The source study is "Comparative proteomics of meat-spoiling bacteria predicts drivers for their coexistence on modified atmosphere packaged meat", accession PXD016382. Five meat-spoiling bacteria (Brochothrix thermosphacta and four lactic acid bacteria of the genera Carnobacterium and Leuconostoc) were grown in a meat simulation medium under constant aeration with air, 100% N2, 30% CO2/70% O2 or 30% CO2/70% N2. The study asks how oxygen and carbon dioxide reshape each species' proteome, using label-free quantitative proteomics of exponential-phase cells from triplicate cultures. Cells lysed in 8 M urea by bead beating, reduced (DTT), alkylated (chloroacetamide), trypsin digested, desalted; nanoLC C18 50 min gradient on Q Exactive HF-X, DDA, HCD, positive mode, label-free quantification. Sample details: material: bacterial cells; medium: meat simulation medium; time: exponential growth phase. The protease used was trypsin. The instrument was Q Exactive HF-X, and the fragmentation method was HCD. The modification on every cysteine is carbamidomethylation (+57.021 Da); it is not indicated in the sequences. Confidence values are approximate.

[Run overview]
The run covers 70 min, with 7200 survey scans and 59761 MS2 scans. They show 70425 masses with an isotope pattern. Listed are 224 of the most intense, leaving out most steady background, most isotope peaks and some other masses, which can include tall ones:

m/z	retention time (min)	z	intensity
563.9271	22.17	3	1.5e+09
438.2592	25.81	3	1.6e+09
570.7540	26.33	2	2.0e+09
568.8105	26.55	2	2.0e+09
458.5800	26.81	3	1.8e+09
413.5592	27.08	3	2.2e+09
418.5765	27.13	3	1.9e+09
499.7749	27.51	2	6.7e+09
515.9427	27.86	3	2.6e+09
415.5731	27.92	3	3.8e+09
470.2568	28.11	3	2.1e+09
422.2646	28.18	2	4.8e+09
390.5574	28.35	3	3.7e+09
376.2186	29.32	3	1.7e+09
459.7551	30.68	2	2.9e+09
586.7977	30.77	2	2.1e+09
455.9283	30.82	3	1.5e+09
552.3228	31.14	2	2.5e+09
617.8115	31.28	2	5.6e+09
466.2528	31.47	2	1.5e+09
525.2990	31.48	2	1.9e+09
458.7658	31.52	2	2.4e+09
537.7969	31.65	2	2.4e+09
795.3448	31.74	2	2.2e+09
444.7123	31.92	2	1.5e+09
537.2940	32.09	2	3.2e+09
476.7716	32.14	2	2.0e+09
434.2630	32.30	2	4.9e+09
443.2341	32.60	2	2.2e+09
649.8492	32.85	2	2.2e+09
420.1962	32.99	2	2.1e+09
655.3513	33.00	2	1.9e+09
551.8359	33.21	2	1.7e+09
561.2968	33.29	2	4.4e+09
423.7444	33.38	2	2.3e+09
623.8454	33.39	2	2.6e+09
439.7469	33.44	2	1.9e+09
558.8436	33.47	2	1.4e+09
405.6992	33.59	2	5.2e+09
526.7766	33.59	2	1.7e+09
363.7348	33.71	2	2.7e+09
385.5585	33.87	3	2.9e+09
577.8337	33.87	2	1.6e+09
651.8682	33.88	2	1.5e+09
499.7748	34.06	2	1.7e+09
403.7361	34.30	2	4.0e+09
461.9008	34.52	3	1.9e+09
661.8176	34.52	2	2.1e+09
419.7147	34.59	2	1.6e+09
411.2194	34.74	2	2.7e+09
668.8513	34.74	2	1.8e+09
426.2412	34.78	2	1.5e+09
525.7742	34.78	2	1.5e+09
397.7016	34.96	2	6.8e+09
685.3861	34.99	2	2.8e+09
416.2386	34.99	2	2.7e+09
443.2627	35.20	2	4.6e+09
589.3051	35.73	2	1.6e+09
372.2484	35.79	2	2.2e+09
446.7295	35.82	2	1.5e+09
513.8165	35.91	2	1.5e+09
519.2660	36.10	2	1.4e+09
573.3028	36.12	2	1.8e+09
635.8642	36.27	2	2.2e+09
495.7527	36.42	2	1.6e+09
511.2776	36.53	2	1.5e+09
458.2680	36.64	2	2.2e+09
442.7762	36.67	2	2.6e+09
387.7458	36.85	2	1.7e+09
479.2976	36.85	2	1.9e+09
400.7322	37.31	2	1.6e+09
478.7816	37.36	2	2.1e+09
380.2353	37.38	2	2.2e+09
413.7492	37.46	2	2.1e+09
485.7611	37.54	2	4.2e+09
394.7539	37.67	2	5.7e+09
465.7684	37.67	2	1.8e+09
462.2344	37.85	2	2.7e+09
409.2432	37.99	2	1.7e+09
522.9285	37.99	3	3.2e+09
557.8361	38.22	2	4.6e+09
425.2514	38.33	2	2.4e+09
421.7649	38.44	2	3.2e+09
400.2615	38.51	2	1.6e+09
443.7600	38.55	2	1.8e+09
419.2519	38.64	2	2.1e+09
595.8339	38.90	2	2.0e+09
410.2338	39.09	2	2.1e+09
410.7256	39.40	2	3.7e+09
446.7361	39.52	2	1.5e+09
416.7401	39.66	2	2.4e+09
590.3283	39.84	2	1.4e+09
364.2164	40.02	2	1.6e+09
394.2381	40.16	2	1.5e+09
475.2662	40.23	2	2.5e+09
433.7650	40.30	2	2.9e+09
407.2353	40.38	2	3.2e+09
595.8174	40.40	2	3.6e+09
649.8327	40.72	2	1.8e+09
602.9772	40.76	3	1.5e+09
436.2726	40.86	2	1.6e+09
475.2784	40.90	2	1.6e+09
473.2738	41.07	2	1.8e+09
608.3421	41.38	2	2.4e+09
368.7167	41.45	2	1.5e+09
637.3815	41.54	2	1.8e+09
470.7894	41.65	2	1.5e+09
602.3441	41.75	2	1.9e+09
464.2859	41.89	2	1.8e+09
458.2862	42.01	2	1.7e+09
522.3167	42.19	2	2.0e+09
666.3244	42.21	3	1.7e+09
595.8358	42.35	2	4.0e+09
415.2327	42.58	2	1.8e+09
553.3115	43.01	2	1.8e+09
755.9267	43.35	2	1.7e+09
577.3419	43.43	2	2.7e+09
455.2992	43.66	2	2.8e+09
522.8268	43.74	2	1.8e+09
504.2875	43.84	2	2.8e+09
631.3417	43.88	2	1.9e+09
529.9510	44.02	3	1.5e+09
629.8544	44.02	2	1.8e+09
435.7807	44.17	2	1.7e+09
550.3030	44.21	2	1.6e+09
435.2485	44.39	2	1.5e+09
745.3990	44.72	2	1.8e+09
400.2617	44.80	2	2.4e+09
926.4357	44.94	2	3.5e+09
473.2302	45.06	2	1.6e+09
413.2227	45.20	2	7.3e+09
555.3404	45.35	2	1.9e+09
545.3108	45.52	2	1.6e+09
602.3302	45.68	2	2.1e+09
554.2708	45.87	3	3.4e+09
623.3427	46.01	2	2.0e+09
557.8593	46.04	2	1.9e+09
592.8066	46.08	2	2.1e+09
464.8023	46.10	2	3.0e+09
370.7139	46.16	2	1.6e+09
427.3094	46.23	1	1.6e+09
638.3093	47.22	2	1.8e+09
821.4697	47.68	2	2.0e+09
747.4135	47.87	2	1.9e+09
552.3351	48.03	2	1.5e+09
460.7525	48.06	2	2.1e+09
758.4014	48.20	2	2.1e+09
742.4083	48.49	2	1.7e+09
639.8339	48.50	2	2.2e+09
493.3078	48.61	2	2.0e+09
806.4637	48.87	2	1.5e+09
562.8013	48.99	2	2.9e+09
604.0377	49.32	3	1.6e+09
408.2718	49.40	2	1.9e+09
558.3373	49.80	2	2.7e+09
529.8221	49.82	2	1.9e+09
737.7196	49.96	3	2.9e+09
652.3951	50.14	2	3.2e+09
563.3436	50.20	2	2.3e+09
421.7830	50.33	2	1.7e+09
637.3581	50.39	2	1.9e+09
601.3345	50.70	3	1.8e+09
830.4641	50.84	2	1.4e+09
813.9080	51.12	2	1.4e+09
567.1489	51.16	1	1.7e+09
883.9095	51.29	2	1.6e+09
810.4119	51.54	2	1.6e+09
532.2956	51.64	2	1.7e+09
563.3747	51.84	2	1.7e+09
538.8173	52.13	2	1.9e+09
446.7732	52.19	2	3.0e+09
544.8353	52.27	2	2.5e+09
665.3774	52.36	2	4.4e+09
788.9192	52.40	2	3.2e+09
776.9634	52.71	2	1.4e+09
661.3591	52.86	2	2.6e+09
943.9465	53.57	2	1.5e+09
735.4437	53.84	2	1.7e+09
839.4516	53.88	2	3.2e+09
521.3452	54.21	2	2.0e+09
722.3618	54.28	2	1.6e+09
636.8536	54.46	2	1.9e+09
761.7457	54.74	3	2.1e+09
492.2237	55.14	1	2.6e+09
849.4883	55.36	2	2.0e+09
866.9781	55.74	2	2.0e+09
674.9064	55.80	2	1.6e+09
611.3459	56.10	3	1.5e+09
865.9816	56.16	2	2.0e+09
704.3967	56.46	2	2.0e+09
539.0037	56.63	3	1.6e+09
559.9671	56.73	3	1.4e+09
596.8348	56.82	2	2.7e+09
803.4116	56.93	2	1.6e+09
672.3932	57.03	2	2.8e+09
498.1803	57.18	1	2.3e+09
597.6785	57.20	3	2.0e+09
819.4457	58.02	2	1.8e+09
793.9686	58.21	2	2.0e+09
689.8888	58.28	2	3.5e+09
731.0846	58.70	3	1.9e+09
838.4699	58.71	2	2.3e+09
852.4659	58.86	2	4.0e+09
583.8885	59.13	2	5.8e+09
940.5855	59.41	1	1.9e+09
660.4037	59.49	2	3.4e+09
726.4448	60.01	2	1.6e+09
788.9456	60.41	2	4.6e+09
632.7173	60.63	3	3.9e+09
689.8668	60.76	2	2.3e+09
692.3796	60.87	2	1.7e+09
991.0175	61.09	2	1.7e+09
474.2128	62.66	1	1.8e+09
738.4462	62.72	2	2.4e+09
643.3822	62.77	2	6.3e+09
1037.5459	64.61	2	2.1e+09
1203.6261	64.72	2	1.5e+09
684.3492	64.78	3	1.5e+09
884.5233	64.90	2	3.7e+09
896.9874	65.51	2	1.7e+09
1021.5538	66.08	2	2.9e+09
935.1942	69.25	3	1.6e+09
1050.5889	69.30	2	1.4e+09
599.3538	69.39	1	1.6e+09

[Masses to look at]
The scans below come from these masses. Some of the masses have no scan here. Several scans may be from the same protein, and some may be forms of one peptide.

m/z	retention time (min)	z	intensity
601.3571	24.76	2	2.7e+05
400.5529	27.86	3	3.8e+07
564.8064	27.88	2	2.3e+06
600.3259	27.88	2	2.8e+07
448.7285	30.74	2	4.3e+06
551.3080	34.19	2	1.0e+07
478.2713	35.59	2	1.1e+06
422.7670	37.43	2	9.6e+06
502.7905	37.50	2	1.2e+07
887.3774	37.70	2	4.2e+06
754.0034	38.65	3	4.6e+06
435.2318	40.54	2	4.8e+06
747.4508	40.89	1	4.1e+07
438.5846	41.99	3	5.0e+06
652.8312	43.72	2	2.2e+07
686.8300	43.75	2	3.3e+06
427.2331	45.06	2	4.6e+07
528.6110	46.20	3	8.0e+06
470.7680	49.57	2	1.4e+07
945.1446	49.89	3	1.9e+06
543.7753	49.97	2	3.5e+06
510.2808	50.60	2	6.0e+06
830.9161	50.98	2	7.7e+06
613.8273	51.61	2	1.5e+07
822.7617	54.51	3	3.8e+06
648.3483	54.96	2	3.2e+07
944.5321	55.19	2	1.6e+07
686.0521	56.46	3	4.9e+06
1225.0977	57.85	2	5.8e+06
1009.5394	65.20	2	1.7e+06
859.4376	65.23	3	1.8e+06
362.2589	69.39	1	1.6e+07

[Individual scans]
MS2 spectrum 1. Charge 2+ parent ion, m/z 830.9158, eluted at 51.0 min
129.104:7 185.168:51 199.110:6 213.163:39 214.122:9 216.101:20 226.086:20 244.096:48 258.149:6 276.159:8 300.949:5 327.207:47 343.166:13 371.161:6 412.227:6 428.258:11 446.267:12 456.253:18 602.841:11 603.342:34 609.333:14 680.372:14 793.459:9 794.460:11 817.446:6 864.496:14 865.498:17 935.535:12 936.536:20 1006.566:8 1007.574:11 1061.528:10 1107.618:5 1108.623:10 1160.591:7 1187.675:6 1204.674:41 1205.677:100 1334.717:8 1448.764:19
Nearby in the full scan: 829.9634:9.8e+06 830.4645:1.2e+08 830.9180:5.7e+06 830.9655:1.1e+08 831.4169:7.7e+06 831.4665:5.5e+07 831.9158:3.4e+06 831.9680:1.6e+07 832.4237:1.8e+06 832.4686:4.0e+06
What each peak is: {"817.446": "y7", "1061.528": "y9", "1160.591": "y10"}
Ranked matches:
- GTNDLVDESLIEEAR: 60%

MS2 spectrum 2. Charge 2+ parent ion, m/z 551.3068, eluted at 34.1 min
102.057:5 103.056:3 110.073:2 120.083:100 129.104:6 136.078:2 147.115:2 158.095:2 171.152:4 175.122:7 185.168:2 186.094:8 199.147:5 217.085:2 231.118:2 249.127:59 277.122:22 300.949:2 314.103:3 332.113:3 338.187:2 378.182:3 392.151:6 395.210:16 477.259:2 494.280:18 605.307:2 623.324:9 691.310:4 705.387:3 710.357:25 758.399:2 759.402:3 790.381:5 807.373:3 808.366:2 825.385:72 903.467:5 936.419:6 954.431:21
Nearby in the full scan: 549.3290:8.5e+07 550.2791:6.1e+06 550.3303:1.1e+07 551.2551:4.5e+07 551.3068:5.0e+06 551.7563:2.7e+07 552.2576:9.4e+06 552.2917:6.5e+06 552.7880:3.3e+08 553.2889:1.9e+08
What each peak is: {"102.057": "Imm-E", "158.095": "y1-17", "171.152": "a2", "175.122": "y1", "199.147": "b2", "691.310": "y6", "790.381": "y7", "903.467": "y8"}
Ranked matches:
- VVIVDENTGR: 90%
Looks chimeric with: FEDSEVGYR (2+, m/z 551.25): b2 277.122, y2 338.187, b3 392.151, y3 395.210, y4 494.280, y5 623.324, y6 710.357, y7 825.385, y8 954.431

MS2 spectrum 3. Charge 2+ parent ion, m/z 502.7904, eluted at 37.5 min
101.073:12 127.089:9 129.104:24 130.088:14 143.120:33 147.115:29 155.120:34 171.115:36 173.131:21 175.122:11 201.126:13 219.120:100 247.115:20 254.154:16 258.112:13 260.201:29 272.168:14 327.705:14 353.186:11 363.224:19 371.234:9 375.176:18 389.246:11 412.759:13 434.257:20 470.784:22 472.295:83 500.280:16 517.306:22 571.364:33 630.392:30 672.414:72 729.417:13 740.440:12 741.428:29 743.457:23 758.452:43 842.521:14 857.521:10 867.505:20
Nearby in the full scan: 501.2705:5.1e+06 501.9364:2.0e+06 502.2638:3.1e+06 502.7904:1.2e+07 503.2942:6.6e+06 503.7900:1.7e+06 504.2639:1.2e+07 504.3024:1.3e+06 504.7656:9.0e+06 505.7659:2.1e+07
What each peak is: {"130.088": "y1-17", "147.115": "y1", "219.120": "a2", "247.115": "b2", "375.176": "b4", "470.784": "precursor-64^2+", "500.280": "y4-17", "517.306": "y4", "630.392": "y5", "741.428": "y7-17", "758.452": "y7", "857.521": "y8"}
Ranked matches:
- M[Oxidation]VAGLNQKK: 80%

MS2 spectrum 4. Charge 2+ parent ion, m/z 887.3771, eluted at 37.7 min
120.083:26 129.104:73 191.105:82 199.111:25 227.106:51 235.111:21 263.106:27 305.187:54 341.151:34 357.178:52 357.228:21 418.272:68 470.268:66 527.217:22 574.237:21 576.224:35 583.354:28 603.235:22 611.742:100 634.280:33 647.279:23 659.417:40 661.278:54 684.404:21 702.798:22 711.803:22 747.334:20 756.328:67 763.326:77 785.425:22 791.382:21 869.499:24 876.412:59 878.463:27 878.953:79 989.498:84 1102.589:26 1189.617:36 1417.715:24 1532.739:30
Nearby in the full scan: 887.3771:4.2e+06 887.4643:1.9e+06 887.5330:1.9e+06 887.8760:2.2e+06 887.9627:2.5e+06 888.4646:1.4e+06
What each peak is: {"120.083": "Imm-F", "191.105": "y2", "235.111": "a2", "263.106": "b2", "603.235": "b5", "756.328": "y14^2+"}
Ranked matches:
- FDPENADNEEHDAVTA: 50%

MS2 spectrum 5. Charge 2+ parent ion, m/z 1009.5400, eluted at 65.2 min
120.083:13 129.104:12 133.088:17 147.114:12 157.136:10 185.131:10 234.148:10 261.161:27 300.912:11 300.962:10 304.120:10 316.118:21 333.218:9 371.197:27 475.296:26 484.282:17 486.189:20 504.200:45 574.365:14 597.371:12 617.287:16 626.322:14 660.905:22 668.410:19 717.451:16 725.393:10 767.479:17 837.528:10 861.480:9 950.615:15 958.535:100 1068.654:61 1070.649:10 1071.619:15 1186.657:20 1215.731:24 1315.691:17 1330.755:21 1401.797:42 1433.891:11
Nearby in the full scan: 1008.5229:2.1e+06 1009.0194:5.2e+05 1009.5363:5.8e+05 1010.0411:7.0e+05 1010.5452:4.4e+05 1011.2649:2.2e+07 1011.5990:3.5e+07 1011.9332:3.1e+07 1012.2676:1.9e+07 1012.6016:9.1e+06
What each peak is: {"120.083": "Imm-F", "129.104": "y1-18", "147.114": "y1", "157.136": "AI-28 internal", "185.131": "AI internal", "261.161": "y3", "304.120": "b3", "316.118": "DEA internal", "371.197": "AIAD internal", "475.296": "y5", "486.189": "b5-18", "504.200": "b5", "574.365": "y6", "617.287": "b6", "1068.654": "y11", "1215.731": "y12", "1330.755": "y13", "1401.797": "y14"}
Ranked matches:
- TSDEAIADFPGNLLVTLGGK: 99%

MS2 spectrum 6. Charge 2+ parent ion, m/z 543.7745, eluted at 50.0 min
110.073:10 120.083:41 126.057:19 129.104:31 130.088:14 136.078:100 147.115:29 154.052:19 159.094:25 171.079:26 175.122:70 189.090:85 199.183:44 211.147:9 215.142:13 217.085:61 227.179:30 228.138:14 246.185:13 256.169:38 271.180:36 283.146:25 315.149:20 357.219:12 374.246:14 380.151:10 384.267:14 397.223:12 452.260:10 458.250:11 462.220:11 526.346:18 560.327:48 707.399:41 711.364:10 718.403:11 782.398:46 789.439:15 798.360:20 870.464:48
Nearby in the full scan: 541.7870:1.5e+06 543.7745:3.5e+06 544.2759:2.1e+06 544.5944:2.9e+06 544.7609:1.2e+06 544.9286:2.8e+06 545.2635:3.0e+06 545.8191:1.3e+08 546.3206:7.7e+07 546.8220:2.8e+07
What each peak is: {"120.083": "Imm-F", "129.104": "y1-18", "130.088": "y1-17", "136.078": "Imm-Y", "147.115": "y1", "159.094": "Imm-W", "189.090": "a2", "217.085": "b2", "228.138": "QV internal", "246.185": "y2", "315.149": "WQ internal", "357.219": "y3-17", "374.246": "y3", "380.151": "b3", "462.220": "FWQ internal", "560.327": "y4", "707.399": "y5", "870.464": "y6"}
Ranked matches:
- SEYFWQVK: 99%

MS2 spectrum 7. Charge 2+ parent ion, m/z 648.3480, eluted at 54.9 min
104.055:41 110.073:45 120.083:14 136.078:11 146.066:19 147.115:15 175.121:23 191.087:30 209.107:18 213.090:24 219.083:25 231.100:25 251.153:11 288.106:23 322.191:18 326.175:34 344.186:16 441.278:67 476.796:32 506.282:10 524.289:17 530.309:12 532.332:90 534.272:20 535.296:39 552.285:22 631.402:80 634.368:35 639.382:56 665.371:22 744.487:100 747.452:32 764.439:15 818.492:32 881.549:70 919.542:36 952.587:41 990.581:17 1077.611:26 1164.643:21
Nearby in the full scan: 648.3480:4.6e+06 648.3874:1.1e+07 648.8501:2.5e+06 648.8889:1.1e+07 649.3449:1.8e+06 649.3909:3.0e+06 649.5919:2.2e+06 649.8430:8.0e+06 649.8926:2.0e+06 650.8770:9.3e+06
What each peak is: {"104.055": "Imm-M", "147.115": "y1", "191.087": "a2", "219.083": "b2", "288.106": "b3-18", "530.309": "y11-18^2+", "535.296": "y5", "634.368": "y6", "747.452": "y7", "818.492": "y8", "919.542": "y9", "990.581": "y10", "1077.611": "y11", "1164.643": "y12"}
Ranked matches:
- MSSATALVGSMLK: 99%
Looks chimeric with: ETIAHLVPLFR (2+, m/z 648.39): y1 175.121, b2 231.100, y2 322.191, b3 344.186, y4 532.332, b5 552.285, y5 631.402, b6 665.371, y6 744.487, b7 764.439, y7 881.549, y8 952.587

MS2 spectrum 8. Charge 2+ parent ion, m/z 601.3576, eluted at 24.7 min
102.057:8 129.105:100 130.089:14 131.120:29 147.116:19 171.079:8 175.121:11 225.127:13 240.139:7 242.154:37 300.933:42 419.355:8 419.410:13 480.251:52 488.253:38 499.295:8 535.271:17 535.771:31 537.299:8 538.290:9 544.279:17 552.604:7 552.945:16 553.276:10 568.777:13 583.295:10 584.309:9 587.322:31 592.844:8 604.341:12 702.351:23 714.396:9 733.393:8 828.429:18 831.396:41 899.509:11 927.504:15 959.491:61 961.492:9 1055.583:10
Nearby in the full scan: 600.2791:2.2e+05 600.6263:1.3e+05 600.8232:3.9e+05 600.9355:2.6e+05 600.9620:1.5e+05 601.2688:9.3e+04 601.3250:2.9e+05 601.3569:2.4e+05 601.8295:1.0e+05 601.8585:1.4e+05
What each peak is: none made
Ranked matches: no confident match

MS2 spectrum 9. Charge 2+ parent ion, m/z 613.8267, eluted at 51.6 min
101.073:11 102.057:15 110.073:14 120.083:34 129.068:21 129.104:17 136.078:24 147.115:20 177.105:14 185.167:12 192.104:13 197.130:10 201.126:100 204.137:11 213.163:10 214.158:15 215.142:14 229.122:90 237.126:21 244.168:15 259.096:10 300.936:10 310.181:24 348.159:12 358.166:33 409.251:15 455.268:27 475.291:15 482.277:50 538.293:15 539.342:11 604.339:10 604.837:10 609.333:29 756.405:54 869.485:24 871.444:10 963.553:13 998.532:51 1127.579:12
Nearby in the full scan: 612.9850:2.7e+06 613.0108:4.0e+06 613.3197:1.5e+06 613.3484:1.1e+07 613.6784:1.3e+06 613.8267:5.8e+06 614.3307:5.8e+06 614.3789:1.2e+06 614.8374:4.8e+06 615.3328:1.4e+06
What each peak is: {"102.057": "Imm-E", "120.083": "Imm-F", "129.104": "y1-18", "136.078": "Imm-Y", "147.115": "y1", "201.126": "a2", "229.122": "b2", "259.096": "EE internal", "310.181": "y2", "348.159": "FAE internal", "358.166": "b3", "409.251": "y3", "538.293": "y4", "609.333": "y5", "756.405": "y6", "869.485": "y7", "998.532": "y8", "1127.579": "y9"}
Ranked matches:
- VEELFAEVYK: 99%

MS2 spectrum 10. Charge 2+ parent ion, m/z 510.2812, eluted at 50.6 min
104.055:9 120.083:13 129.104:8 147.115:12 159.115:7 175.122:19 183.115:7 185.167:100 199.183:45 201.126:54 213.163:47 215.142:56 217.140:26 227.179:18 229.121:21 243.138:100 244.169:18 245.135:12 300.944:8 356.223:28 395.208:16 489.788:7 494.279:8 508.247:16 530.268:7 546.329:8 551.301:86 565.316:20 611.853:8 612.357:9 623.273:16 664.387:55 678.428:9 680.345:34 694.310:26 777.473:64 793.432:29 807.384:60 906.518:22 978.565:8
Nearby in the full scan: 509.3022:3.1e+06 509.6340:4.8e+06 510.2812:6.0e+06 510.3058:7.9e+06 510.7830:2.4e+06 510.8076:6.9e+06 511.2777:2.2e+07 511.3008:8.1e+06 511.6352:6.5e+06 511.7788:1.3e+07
What each peak is: {"104.055": "Imm-M", "175.122": "y1", "185.167": "a2", "213.163": "b2", "508.247": "y4", "623.273": "y5", "694.310": "y6"}
Ranked matches:
- IVLADMMAR: 99%

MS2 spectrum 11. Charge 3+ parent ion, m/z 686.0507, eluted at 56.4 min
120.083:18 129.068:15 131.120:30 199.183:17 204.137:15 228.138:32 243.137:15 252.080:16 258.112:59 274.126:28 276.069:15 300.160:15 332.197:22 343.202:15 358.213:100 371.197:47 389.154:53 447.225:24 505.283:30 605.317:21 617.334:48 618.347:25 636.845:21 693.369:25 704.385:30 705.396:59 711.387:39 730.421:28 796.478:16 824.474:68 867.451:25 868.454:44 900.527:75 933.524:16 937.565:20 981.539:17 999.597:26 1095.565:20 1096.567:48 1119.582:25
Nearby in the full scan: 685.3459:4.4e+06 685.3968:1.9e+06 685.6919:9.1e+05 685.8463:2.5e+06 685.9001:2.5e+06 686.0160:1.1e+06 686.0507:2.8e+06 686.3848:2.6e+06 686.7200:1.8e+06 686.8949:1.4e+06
What each peak is: {"120.083": "Imm-F", "204.137": "y2", "228.138": "VAG internal", "258.112": "AGE internal", "300.160": "IGE internal", "358.213": "y4", "505.283": "y5", "705.396": "y7", "711.387": "b7", "796.478": "a8", "824.474": "b8", "933.524": "y9", "937.565": "b9", "1119.582": "y11"}
Ranked matches:
- RPVAGETIIGEDLSLFPGGK: 90%
Looks chimeric with: LCDLYVEIMGR (2+, m/z 684.85): b2 274.126, b3 389.154, y5 605.317, y6 704.385, y7 867.451, y9 1095.565

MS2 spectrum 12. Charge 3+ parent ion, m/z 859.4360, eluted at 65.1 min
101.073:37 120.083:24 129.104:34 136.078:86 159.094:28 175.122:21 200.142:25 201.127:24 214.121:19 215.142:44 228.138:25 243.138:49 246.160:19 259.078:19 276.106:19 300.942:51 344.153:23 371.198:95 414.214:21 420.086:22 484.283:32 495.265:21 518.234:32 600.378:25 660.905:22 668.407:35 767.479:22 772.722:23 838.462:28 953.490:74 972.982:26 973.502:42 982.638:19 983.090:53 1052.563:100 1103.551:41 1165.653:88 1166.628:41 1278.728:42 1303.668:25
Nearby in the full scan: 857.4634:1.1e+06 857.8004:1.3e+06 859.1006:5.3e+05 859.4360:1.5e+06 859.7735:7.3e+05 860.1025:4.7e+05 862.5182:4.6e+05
What each peak is: {"101.073": "Imm-Q", "136.078": "Imm-Y", "175.122": "y1", "200.142": "LN-28 internal", "215.142": "a2", "228.138": "LN internal", "243.138": "b2", "246.160": "y2", "276.106": "QM[Oxidation] internal", "344.153": "DDL internal", "371.198": "b3", "518.234": "b4", "838.462": "y7", "953.490": "y8", "972.982": "y17^2+", "1052.563": "y9", "1165.653": "y10", "1278.728": "y11"}
Ranked matches:
- IEQM[Oxidation]IDAMDAYIIVDDLNHLAR via the M+1 peak: 95%

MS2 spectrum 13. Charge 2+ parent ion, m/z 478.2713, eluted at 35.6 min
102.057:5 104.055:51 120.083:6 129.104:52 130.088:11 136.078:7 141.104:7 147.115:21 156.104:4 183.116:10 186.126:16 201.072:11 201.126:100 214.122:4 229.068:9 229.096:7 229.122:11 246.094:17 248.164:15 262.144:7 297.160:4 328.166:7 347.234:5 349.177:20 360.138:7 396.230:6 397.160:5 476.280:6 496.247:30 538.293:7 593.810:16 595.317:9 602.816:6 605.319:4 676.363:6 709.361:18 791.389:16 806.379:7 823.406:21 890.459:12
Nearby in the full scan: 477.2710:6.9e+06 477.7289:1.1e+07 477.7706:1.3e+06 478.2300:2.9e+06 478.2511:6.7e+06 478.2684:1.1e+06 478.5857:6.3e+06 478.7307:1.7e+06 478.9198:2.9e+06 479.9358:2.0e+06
What each peak is: {"130.088": "y1-17", "147.115": "y1", "396.230": "b5"}
Ranked matches:
- GPAGIDALNK: 60%

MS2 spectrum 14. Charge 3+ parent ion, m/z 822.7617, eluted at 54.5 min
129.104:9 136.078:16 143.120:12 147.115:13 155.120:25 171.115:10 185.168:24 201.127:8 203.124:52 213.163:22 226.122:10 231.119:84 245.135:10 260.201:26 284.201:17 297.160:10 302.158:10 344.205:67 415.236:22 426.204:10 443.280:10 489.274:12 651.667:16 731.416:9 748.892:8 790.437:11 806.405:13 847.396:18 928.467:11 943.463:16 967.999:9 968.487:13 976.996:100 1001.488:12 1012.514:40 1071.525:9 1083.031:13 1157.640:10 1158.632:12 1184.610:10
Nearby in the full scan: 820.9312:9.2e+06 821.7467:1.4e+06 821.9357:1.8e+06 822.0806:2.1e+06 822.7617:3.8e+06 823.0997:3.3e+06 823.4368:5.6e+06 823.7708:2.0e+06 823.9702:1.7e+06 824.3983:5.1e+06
What each peak is: {"129.104": "y1-18", "143.120": "VA-28 internal", "147.115": "y1", "171.115": "VA internal", "185.168": "LV-28 internal", "203.124": "a2", "213.163": "LV internal", "226.122": "APG internal", "231.119": "b2", "245.135": "ML internal", "260.201": "y2", "284.201": "LVA internal", "297.160": "APGA internal", "344.205": "b3", "426.204": "PGAAE internal", "443.280": "b4", "489.274": "y4", "806.405": "y7", "928.467": "y17^2+", "943.463": "y8", "967.999": "y18-18^2+", "968.487": "y18-17^2+", "976.996": "y18^2+", "1012.514": "y19^2+", "1071.525": "y9", "1184.610": "y10"}
Ranked matches:
- VMLVAPGAAETELLQHTTDNDIK: 90%

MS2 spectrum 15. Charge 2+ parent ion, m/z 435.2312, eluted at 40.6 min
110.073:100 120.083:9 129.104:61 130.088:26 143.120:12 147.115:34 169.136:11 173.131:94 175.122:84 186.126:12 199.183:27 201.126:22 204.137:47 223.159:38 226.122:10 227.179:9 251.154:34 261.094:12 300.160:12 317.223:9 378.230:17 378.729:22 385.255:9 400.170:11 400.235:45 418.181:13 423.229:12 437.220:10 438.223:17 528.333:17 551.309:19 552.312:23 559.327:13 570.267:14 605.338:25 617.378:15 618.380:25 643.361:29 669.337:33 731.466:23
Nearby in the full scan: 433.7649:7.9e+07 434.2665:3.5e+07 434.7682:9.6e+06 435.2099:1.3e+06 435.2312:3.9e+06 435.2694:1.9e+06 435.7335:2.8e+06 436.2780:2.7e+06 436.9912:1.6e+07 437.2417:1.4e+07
What each peak is: {"120.083": "Imm-F", "129.104": "y1-18", "130.088": "y1-17", "147.115": "y1", "173.131": "a2", "201.126": "b2", "423.229": "y3", "570.267": "y4", "605.338": "y5-64", "669.337": "y5"}
Ranked matches:
- SLVM[Oxidation]FEK: 98%

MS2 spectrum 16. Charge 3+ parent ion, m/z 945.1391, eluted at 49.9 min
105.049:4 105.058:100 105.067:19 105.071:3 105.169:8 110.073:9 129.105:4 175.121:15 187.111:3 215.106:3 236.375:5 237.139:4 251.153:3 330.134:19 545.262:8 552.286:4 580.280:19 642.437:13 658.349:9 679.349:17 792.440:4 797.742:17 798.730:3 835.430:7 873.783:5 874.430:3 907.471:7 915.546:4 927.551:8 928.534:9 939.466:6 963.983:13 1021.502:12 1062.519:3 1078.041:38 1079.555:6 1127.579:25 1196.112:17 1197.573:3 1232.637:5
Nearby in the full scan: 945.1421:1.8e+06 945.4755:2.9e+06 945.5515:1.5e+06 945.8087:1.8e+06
What each peak is: {"110.073": "Imm-H", "175.121": "y1", "187.111": "a2", "215.106": "b2", "237.139": "HV internal", "251.153": "IH internal", "330.134": "b3", "552.286": "a5", "580.280": "b5", "679.349": "b6", "792.440": "b7", "835.430": "y22^3+", "873.783": "y23^3+", "907.471": "b8", "939.466": "precursor-17^3+", "963.983": "y17^2+", "1021.502": "y18^2+", "1078.041": "y19^2+", "1127.579": "y20^2+", "1196.112": "y21^2+", "1232.637": "y11"}
Ranked matches:
- DVDIHVIDSNYSSRPQAYLVEEAGR: 90%

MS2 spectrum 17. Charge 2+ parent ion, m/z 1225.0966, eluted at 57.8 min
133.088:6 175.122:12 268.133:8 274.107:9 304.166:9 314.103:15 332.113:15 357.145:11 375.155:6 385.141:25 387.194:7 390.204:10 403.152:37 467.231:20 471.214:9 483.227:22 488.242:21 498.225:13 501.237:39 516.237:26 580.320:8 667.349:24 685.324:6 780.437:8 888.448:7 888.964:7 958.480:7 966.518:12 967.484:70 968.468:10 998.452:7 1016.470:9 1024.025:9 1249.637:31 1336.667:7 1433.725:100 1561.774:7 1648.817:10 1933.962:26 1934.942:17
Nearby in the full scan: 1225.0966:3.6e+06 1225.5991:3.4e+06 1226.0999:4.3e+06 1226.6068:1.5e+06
What each peak is: {"175.122": "y1", "274.107": "SDA internal", "304.166": "y2", "314.103": "b3-18", "332.113": "b3", "375.155": "a4", "385.141": "b4-18", "387.194": "SDAL internal", "403.152": "b4", "467.231": "y3", "488.242": "a5", "498.225": "b5-18", "501.237": "PTSSQ internal", "516.237": "b5", "580.320": "y4", "667.349": "y5", "780.437": "y6", "958.480": "y17-18^2+", "966.518": "y7", "967.484": "y17^2+", "998.452": "b10-18", "1016.470": "b10", "1024.025": "y18^2+", "1249.637": "y10", "1336.667": "y11", "1433.725": "y12", "1561.774": "y13", "1648.817": "y14", "1933.962": "y17"}
Ranked matches:
- ESDALPTSSQPSPGEWLSLYER: 99%

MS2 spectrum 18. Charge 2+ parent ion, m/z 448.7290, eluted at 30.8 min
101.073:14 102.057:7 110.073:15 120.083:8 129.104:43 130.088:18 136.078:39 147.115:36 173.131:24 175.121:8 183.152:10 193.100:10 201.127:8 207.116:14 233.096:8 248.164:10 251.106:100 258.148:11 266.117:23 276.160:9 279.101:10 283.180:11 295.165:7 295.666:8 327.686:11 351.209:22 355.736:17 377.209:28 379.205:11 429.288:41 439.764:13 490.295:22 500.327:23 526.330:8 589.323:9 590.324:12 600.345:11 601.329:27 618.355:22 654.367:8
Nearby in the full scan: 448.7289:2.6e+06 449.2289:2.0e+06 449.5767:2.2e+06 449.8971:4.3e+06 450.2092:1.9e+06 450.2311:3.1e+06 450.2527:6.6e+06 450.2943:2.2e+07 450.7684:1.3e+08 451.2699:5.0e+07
What each peak is: {"101.073": "Imm-Q", "102.057": "Imm-E", "129.104": "y1-18", "130.088": "y1-17", "136.078": "Imm-Y", "147.115": "y1", "251.106": "a2", "258.148": "y2-18", "276.160": "y2", "279.101": "b2", "377.209": "y3", "490.295": "y4", "600.345": "y5-18", "601.329": "y5-17", "618.355": "y5"}
Ranked matches:
- DYQITEK: 99%

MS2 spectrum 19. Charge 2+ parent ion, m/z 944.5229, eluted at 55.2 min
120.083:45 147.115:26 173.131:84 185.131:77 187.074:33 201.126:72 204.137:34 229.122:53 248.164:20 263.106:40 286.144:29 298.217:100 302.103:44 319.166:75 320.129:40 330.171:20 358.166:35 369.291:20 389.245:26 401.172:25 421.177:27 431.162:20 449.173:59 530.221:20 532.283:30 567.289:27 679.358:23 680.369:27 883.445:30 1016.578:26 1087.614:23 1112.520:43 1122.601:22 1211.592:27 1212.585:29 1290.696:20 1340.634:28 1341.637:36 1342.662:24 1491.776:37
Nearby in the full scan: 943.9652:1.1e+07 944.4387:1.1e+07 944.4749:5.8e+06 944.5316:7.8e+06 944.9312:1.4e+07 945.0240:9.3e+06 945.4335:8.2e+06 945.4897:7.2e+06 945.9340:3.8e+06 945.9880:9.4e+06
What each peak is: {"147.115": "y1", "185.131": "b2", "298.217": "b3", "330.171": "TLD internal", "389.245": "y3", "1016.578": "y9", "1087.614": "y10", "1491.776": "y14"}
Ranked matches:
- IALVSDTTATLDQAVIEK: 90%

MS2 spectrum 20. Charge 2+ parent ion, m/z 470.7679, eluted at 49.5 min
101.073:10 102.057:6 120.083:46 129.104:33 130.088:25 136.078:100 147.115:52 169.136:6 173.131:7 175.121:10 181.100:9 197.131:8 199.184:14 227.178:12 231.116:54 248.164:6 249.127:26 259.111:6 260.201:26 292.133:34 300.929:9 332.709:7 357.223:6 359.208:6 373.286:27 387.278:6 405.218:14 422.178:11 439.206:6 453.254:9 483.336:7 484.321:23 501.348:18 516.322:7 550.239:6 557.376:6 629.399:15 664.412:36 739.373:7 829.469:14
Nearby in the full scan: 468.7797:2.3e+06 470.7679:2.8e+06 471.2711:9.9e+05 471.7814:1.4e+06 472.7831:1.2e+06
What each peak is: {"101.073": "Imm-Q", "102.057": "a1", "120.083": "Imm-F", "129.104": "y1-18", "130.088": "y1-17", "136.078": "Imm-Y", "147.115": "y1", "199.184": "LL-28 internal", "227.178": "LL internal", "249.127": "a2", "259.111": "b2-18", "260.201": "y2", "292.133": "YQ internal", "332.709": "y5^2+", "373.286": "y3", "405.218": "YQL internal", "422.178": "b3-18", "439.206": "FYQ internal", "483.336": "y4-18", "484.321": "y4-17", "501.348": "y4", "550.239": "b4-18", "664.412": "y5"}
Ranked matches:
- EFYQLLK: 99%

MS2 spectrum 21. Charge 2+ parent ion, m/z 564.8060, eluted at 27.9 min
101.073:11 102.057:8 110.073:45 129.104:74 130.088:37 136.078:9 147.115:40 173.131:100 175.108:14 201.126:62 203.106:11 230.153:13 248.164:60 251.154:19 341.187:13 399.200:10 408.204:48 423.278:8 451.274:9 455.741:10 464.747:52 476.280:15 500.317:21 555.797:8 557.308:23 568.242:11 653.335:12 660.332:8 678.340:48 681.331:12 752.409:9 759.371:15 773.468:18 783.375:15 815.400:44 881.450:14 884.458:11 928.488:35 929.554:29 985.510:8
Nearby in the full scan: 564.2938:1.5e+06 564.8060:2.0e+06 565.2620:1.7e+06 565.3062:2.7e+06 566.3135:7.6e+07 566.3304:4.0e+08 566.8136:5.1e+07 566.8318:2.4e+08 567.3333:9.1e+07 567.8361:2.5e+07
What each peak is: {"102.057": "Imm-E", "110.073": "Imm-H", "129.104": "y1-18", "130.088": "y1-17", "147.115": "y1", "173.131": "a2", "201.126": "b2", "230.153": "y2-18", "248.164": "y2", "251.154": "LH internal", "399.200": "y7-18^2+", "408.204": "y7^2+", "423.278": "a4", "451.274": "b4", "455.741": "y8-18^2+", "464.747": "y8^2+", "476.280": "y4", "555.797": "precursor-18^2+", "653.335": "b6", "660.332": "y6-18", "678.340": "y6", "752.409": "b7", "815.400": "y7", "881.450": "b8", "928.488": "y8"}
Ranked matches:
- TVLHSDVETK: 99%

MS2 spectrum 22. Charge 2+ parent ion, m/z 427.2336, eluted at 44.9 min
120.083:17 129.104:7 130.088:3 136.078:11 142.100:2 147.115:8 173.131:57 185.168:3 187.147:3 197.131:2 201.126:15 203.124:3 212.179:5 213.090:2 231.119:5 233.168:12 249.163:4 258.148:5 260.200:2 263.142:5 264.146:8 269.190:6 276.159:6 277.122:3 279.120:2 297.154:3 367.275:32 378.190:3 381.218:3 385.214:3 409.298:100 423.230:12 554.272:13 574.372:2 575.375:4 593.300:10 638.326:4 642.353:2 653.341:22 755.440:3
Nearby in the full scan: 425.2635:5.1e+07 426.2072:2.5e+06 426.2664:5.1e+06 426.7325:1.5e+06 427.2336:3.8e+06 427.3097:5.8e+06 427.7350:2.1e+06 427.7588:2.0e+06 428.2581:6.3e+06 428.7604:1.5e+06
Relative to scan 15, the neutral mass is about 16.00 Da lighter. Recurring here: that scan's b2, y1 and y3. Moved by the same mass: scan 15's y4 to 554.272, y5 to 653.341.
What each peak is: {"120.083": "Imm-F", "129.104": "y1-18", "130.088": "y1-17", "147.115": "y1", "173.131": "a2", "201.126": "b2", "258.148": "y2-18", "276.159": "y2", "378.190": "VMF internal", "423.230": "y3", "554.272": "y4", "653.341": "y5"}
Ranked matches:
- SLVMFEK: 99%

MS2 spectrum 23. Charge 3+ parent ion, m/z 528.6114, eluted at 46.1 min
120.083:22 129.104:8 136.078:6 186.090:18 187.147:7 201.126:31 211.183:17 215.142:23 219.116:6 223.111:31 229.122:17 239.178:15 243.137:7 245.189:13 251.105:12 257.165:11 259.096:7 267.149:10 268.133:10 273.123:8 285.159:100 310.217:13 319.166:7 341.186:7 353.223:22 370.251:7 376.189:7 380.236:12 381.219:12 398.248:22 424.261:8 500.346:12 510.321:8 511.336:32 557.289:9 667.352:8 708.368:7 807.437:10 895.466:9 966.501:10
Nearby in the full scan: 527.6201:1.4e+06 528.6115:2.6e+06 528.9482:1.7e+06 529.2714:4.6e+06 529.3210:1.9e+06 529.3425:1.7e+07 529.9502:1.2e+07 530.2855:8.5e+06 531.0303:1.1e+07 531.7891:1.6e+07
Against scan 9, the neutral mass is about 357.17 Da heavier. The peaks in common include scan 9's b2. Shifted by that mass: that scan's y2 to 667.352 (y5 here), y4 to 895.466 (y7 here), y5 to 966.501 (y8 here).
What each peak is: {"120.083": "Imm-F", "129.104": "y1-18", "136.078": "Imm-Y", "201.126": "a2", "229.122": "b2", "376.189": "y3", "557.289": "y9^2+", "667.352": "y5", "895.466": "y7", "966.501": "y8"}
Ranked matches:
- VEELFAEVYKNDK: 99%

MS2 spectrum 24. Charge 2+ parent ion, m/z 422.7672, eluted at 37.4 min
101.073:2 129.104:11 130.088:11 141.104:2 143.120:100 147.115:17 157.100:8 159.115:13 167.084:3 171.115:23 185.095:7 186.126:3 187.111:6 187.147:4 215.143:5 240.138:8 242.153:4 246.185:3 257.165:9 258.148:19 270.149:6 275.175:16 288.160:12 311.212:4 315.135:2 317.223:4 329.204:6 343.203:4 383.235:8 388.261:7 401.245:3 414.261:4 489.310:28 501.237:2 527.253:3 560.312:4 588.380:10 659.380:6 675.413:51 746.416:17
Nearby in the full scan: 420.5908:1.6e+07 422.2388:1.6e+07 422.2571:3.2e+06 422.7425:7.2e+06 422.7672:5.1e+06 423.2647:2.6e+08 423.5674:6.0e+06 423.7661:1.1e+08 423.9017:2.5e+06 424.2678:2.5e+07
What each peak is: none made
Ranked matches: unidentified

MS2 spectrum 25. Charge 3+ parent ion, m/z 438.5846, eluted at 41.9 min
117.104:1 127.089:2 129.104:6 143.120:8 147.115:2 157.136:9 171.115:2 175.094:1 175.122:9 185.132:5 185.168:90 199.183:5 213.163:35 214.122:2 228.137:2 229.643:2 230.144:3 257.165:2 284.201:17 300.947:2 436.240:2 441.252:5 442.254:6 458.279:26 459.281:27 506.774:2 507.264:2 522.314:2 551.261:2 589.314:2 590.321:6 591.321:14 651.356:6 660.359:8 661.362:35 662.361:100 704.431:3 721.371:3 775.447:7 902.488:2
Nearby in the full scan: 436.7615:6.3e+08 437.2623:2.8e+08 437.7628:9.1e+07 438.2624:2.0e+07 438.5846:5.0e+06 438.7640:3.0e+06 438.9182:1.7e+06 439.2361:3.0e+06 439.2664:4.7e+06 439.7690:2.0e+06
What each peak is: {"147.115": "y1", "157.136": "a2", "284.201": "b3", "506.774": "y8-18^2+", "507.264": "y8-17^2+", "902.488": "y7"}
Ranked matches:
- AIVQEVYHNLK: 90%

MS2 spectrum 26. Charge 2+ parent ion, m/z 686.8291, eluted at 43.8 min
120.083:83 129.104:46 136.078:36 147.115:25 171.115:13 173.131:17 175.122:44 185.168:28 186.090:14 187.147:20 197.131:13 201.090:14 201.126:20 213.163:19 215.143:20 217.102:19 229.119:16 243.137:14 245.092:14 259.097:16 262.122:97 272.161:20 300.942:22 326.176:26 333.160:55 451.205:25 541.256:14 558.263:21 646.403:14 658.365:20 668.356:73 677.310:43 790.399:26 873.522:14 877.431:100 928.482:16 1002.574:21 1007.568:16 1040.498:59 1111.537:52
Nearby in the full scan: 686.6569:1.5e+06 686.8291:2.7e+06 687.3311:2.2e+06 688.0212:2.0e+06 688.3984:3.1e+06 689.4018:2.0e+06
What each peak is: {"120.083": "Imm-F", "136.078": "Imm-Y", "173.131": "SI-28 internal", "175.122": "y1", "186.090": "NA internal", "201.126": "SI internal", "245.092": "b2-17", "262.122": "b2", "333.160": "b3", "677.310": "y5", "790.399": "y6", "877.431": "y7", "1040.498": "y8", "1111.537": "y9"}
Ranked matches:
- FNAYSINQMER: 99%

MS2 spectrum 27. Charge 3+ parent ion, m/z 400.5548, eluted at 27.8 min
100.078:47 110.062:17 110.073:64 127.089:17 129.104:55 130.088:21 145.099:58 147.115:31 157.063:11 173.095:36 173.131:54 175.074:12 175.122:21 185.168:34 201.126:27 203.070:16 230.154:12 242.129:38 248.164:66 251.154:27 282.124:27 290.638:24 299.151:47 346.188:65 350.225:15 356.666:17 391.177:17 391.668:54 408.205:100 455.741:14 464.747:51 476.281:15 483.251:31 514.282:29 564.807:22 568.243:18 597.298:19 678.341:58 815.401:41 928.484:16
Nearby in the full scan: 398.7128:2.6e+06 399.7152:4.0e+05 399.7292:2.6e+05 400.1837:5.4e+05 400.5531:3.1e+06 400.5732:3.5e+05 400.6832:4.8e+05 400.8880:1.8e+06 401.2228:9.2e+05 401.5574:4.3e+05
Relative to scan 21, this peptide measures about 71.05 Da heavier. The two peak together, so the shorter may have broken off the longer in the ion source. Shared peaks include scan 21's y1, y2, y4, y6, y7, y7^2+, y8 and y8^2+.
What each peak is: {"110.073": "Imm-H", "129.104": "y1-18", "130.088": "y1-17", "145.099": "a2", "147.115": "y1", "173.095": "b2", "173.131": "TV-28 internal", "175.074": "SD-28 internal", "201.126": "TV internal", "203.070": "SD internal", "230.154": "y2-18", "248.164": "y2", "251.154": "LH internal", "350.225": "VLH internal", "408.205": "y7^2+", "455.741": "y8-18^2+", "464.747": "y8^2+", "476.281": "y4", "514.282": "y9^2+", "564.807": "y10^2+", "678.341": "y6", "815.401": "y7", "928.484": "y8"}
Ranked matches:
- ATVLHSDVETK: 99%

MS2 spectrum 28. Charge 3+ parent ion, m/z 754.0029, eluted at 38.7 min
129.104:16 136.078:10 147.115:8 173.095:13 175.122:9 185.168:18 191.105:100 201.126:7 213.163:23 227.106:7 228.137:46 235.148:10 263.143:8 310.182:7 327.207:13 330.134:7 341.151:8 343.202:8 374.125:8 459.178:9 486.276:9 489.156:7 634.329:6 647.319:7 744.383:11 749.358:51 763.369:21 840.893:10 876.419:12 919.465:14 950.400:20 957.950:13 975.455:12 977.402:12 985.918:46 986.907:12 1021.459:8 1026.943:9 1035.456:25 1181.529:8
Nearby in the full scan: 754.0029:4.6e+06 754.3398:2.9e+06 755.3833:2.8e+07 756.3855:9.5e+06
What each peak is: {"173.095": "y2-18", "191.105": "y2", "201.126": "VT internal", "227.106": "PE internal", "341.151": "PEN internal", "343.202": "b3", "634.329": "b6", "749.358": "b7", "950.400": "b17^2+", "975.455": "b9", "977.402": "b18-17^2+", "985.918": "b18^2+", "1026.943": "b19-17^2+", "1035.456": "b19^2+"}
Ranked matches:
- KVDGSFDPENADNEEHDAVTA: 90%

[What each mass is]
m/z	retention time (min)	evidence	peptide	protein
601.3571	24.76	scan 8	unlabelled	-
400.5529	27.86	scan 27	ATVLHSDVETK	DegV family protein (A0A1D2KJE1)
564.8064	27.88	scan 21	TVLHSDVETK	DegV family protein (A0A1D2KJE1)
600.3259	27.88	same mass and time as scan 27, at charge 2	ATVLHSDVETK	DegV family protein (A0A1D2KJE1)
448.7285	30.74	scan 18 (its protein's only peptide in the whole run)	DYQITEK	PadR family transcriptional regulator (A0A291KEQ0) (rests on one peptide)
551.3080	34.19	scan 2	VVIVDENTGR	secA
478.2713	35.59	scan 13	GPAGIDALNK (uncertain)	recD2, if the peptide is right
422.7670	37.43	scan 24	unlabelled	-
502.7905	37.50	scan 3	M[Oxidation]VAGLNQKK (uncertain)	recD2, if the peptide is right
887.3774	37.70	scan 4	FDPENADNEEHDAVTA (uncertain)	tcyP, if the peptide is right
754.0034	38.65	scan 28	KVDGSFDPENADNEEHDAVTA	tcyP
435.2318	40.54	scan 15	SLVM[Oxidation]FEK	DegV family protein (A0A1D2KJE1)
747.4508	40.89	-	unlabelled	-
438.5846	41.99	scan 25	AIVQEVYHNLK	secA
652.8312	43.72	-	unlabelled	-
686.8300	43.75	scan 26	FNAYSINQMER	secA
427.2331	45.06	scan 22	SLVMFEK	DegV family protein (A0A1D2KJE1)
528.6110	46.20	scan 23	VEELFAEVYKNDK	DegV family protein (A0A1D2KJE1)
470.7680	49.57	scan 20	EFYQLLK	DegV family protein (A0A1D2KJE1)
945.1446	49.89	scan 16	DVDIHVIDSNYSSRPQAYLVEEAGR	DegV family protein (A0A1D2KJE1)
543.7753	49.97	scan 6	SEYFWQVK	secA
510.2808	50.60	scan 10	IVLADMMAR	Oxidoreductase (A0A2X0S1G7)
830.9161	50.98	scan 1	GTNDLVDESLIEEAR (uncertain)	rbsK, if the peptide is right
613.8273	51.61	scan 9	VEELFAEVYK	DegV family protein (A0A1D2KJE1)
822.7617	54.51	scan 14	VMLVAPGAAETELLQHTTDNDIK	Oxidoreductase (A0A2X0S1G7)
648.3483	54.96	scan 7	MSSATALVGSMLK	DegV family protein (A0A1D2KJE1)
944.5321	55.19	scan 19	IALVSDTTATLDQAVIEK	DegV family protein (A0A1D2KJE1)
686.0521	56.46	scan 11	RPVAGETIIGEDLSLFPGGK	rbsK
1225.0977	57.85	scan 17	ESDALPTSSQPSPGEWLSLYER	DegV family protein (A0A1D2KJE1)
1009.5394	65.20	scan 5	TSDEAIADFPGNLLVTLGGK	rbsK
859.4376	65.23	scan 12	IEQM[Oxidation]IDAMDAYIIVDDLNHLAR via the M+1 peak	DegV family protein (A0A1D2KJE1)
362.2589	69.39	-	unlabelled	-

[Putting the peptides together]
- Scans 2, 6, 25 and 26: 4 peptides of Protein translocase subunit SecA (secA, A0A1D2LN33). These scans cover residues 263-270, 307-316, 411-421 and 685-695 of its 806 residues.
- Scans 5 and 11: 2 peptides of Ribokinase (rbsK, A0A1D2K6W5). These scans cover residues 21-40 and 195-214 of its 293 residues. Scan 1 may belong here too.
- Scans 7, 9, 12, 15, 16, 17, 19, 20, 21, 22, 23 and 27: 11 peptides of DegV family protein (CNY62_07040, A0A1D2KJE1). These scans cover residues 3-20, 47-75, 108-132, 147-168, 172-184, 195-201, 212-224 and 228-238 of its 280 residues.
- Scans 10 and 14: 2 peptides of Oxidoreductase (BTBSAS_20087, A0A2X0S1G7). These scans cover residues 114-122 and 170-192 of its 240 residues.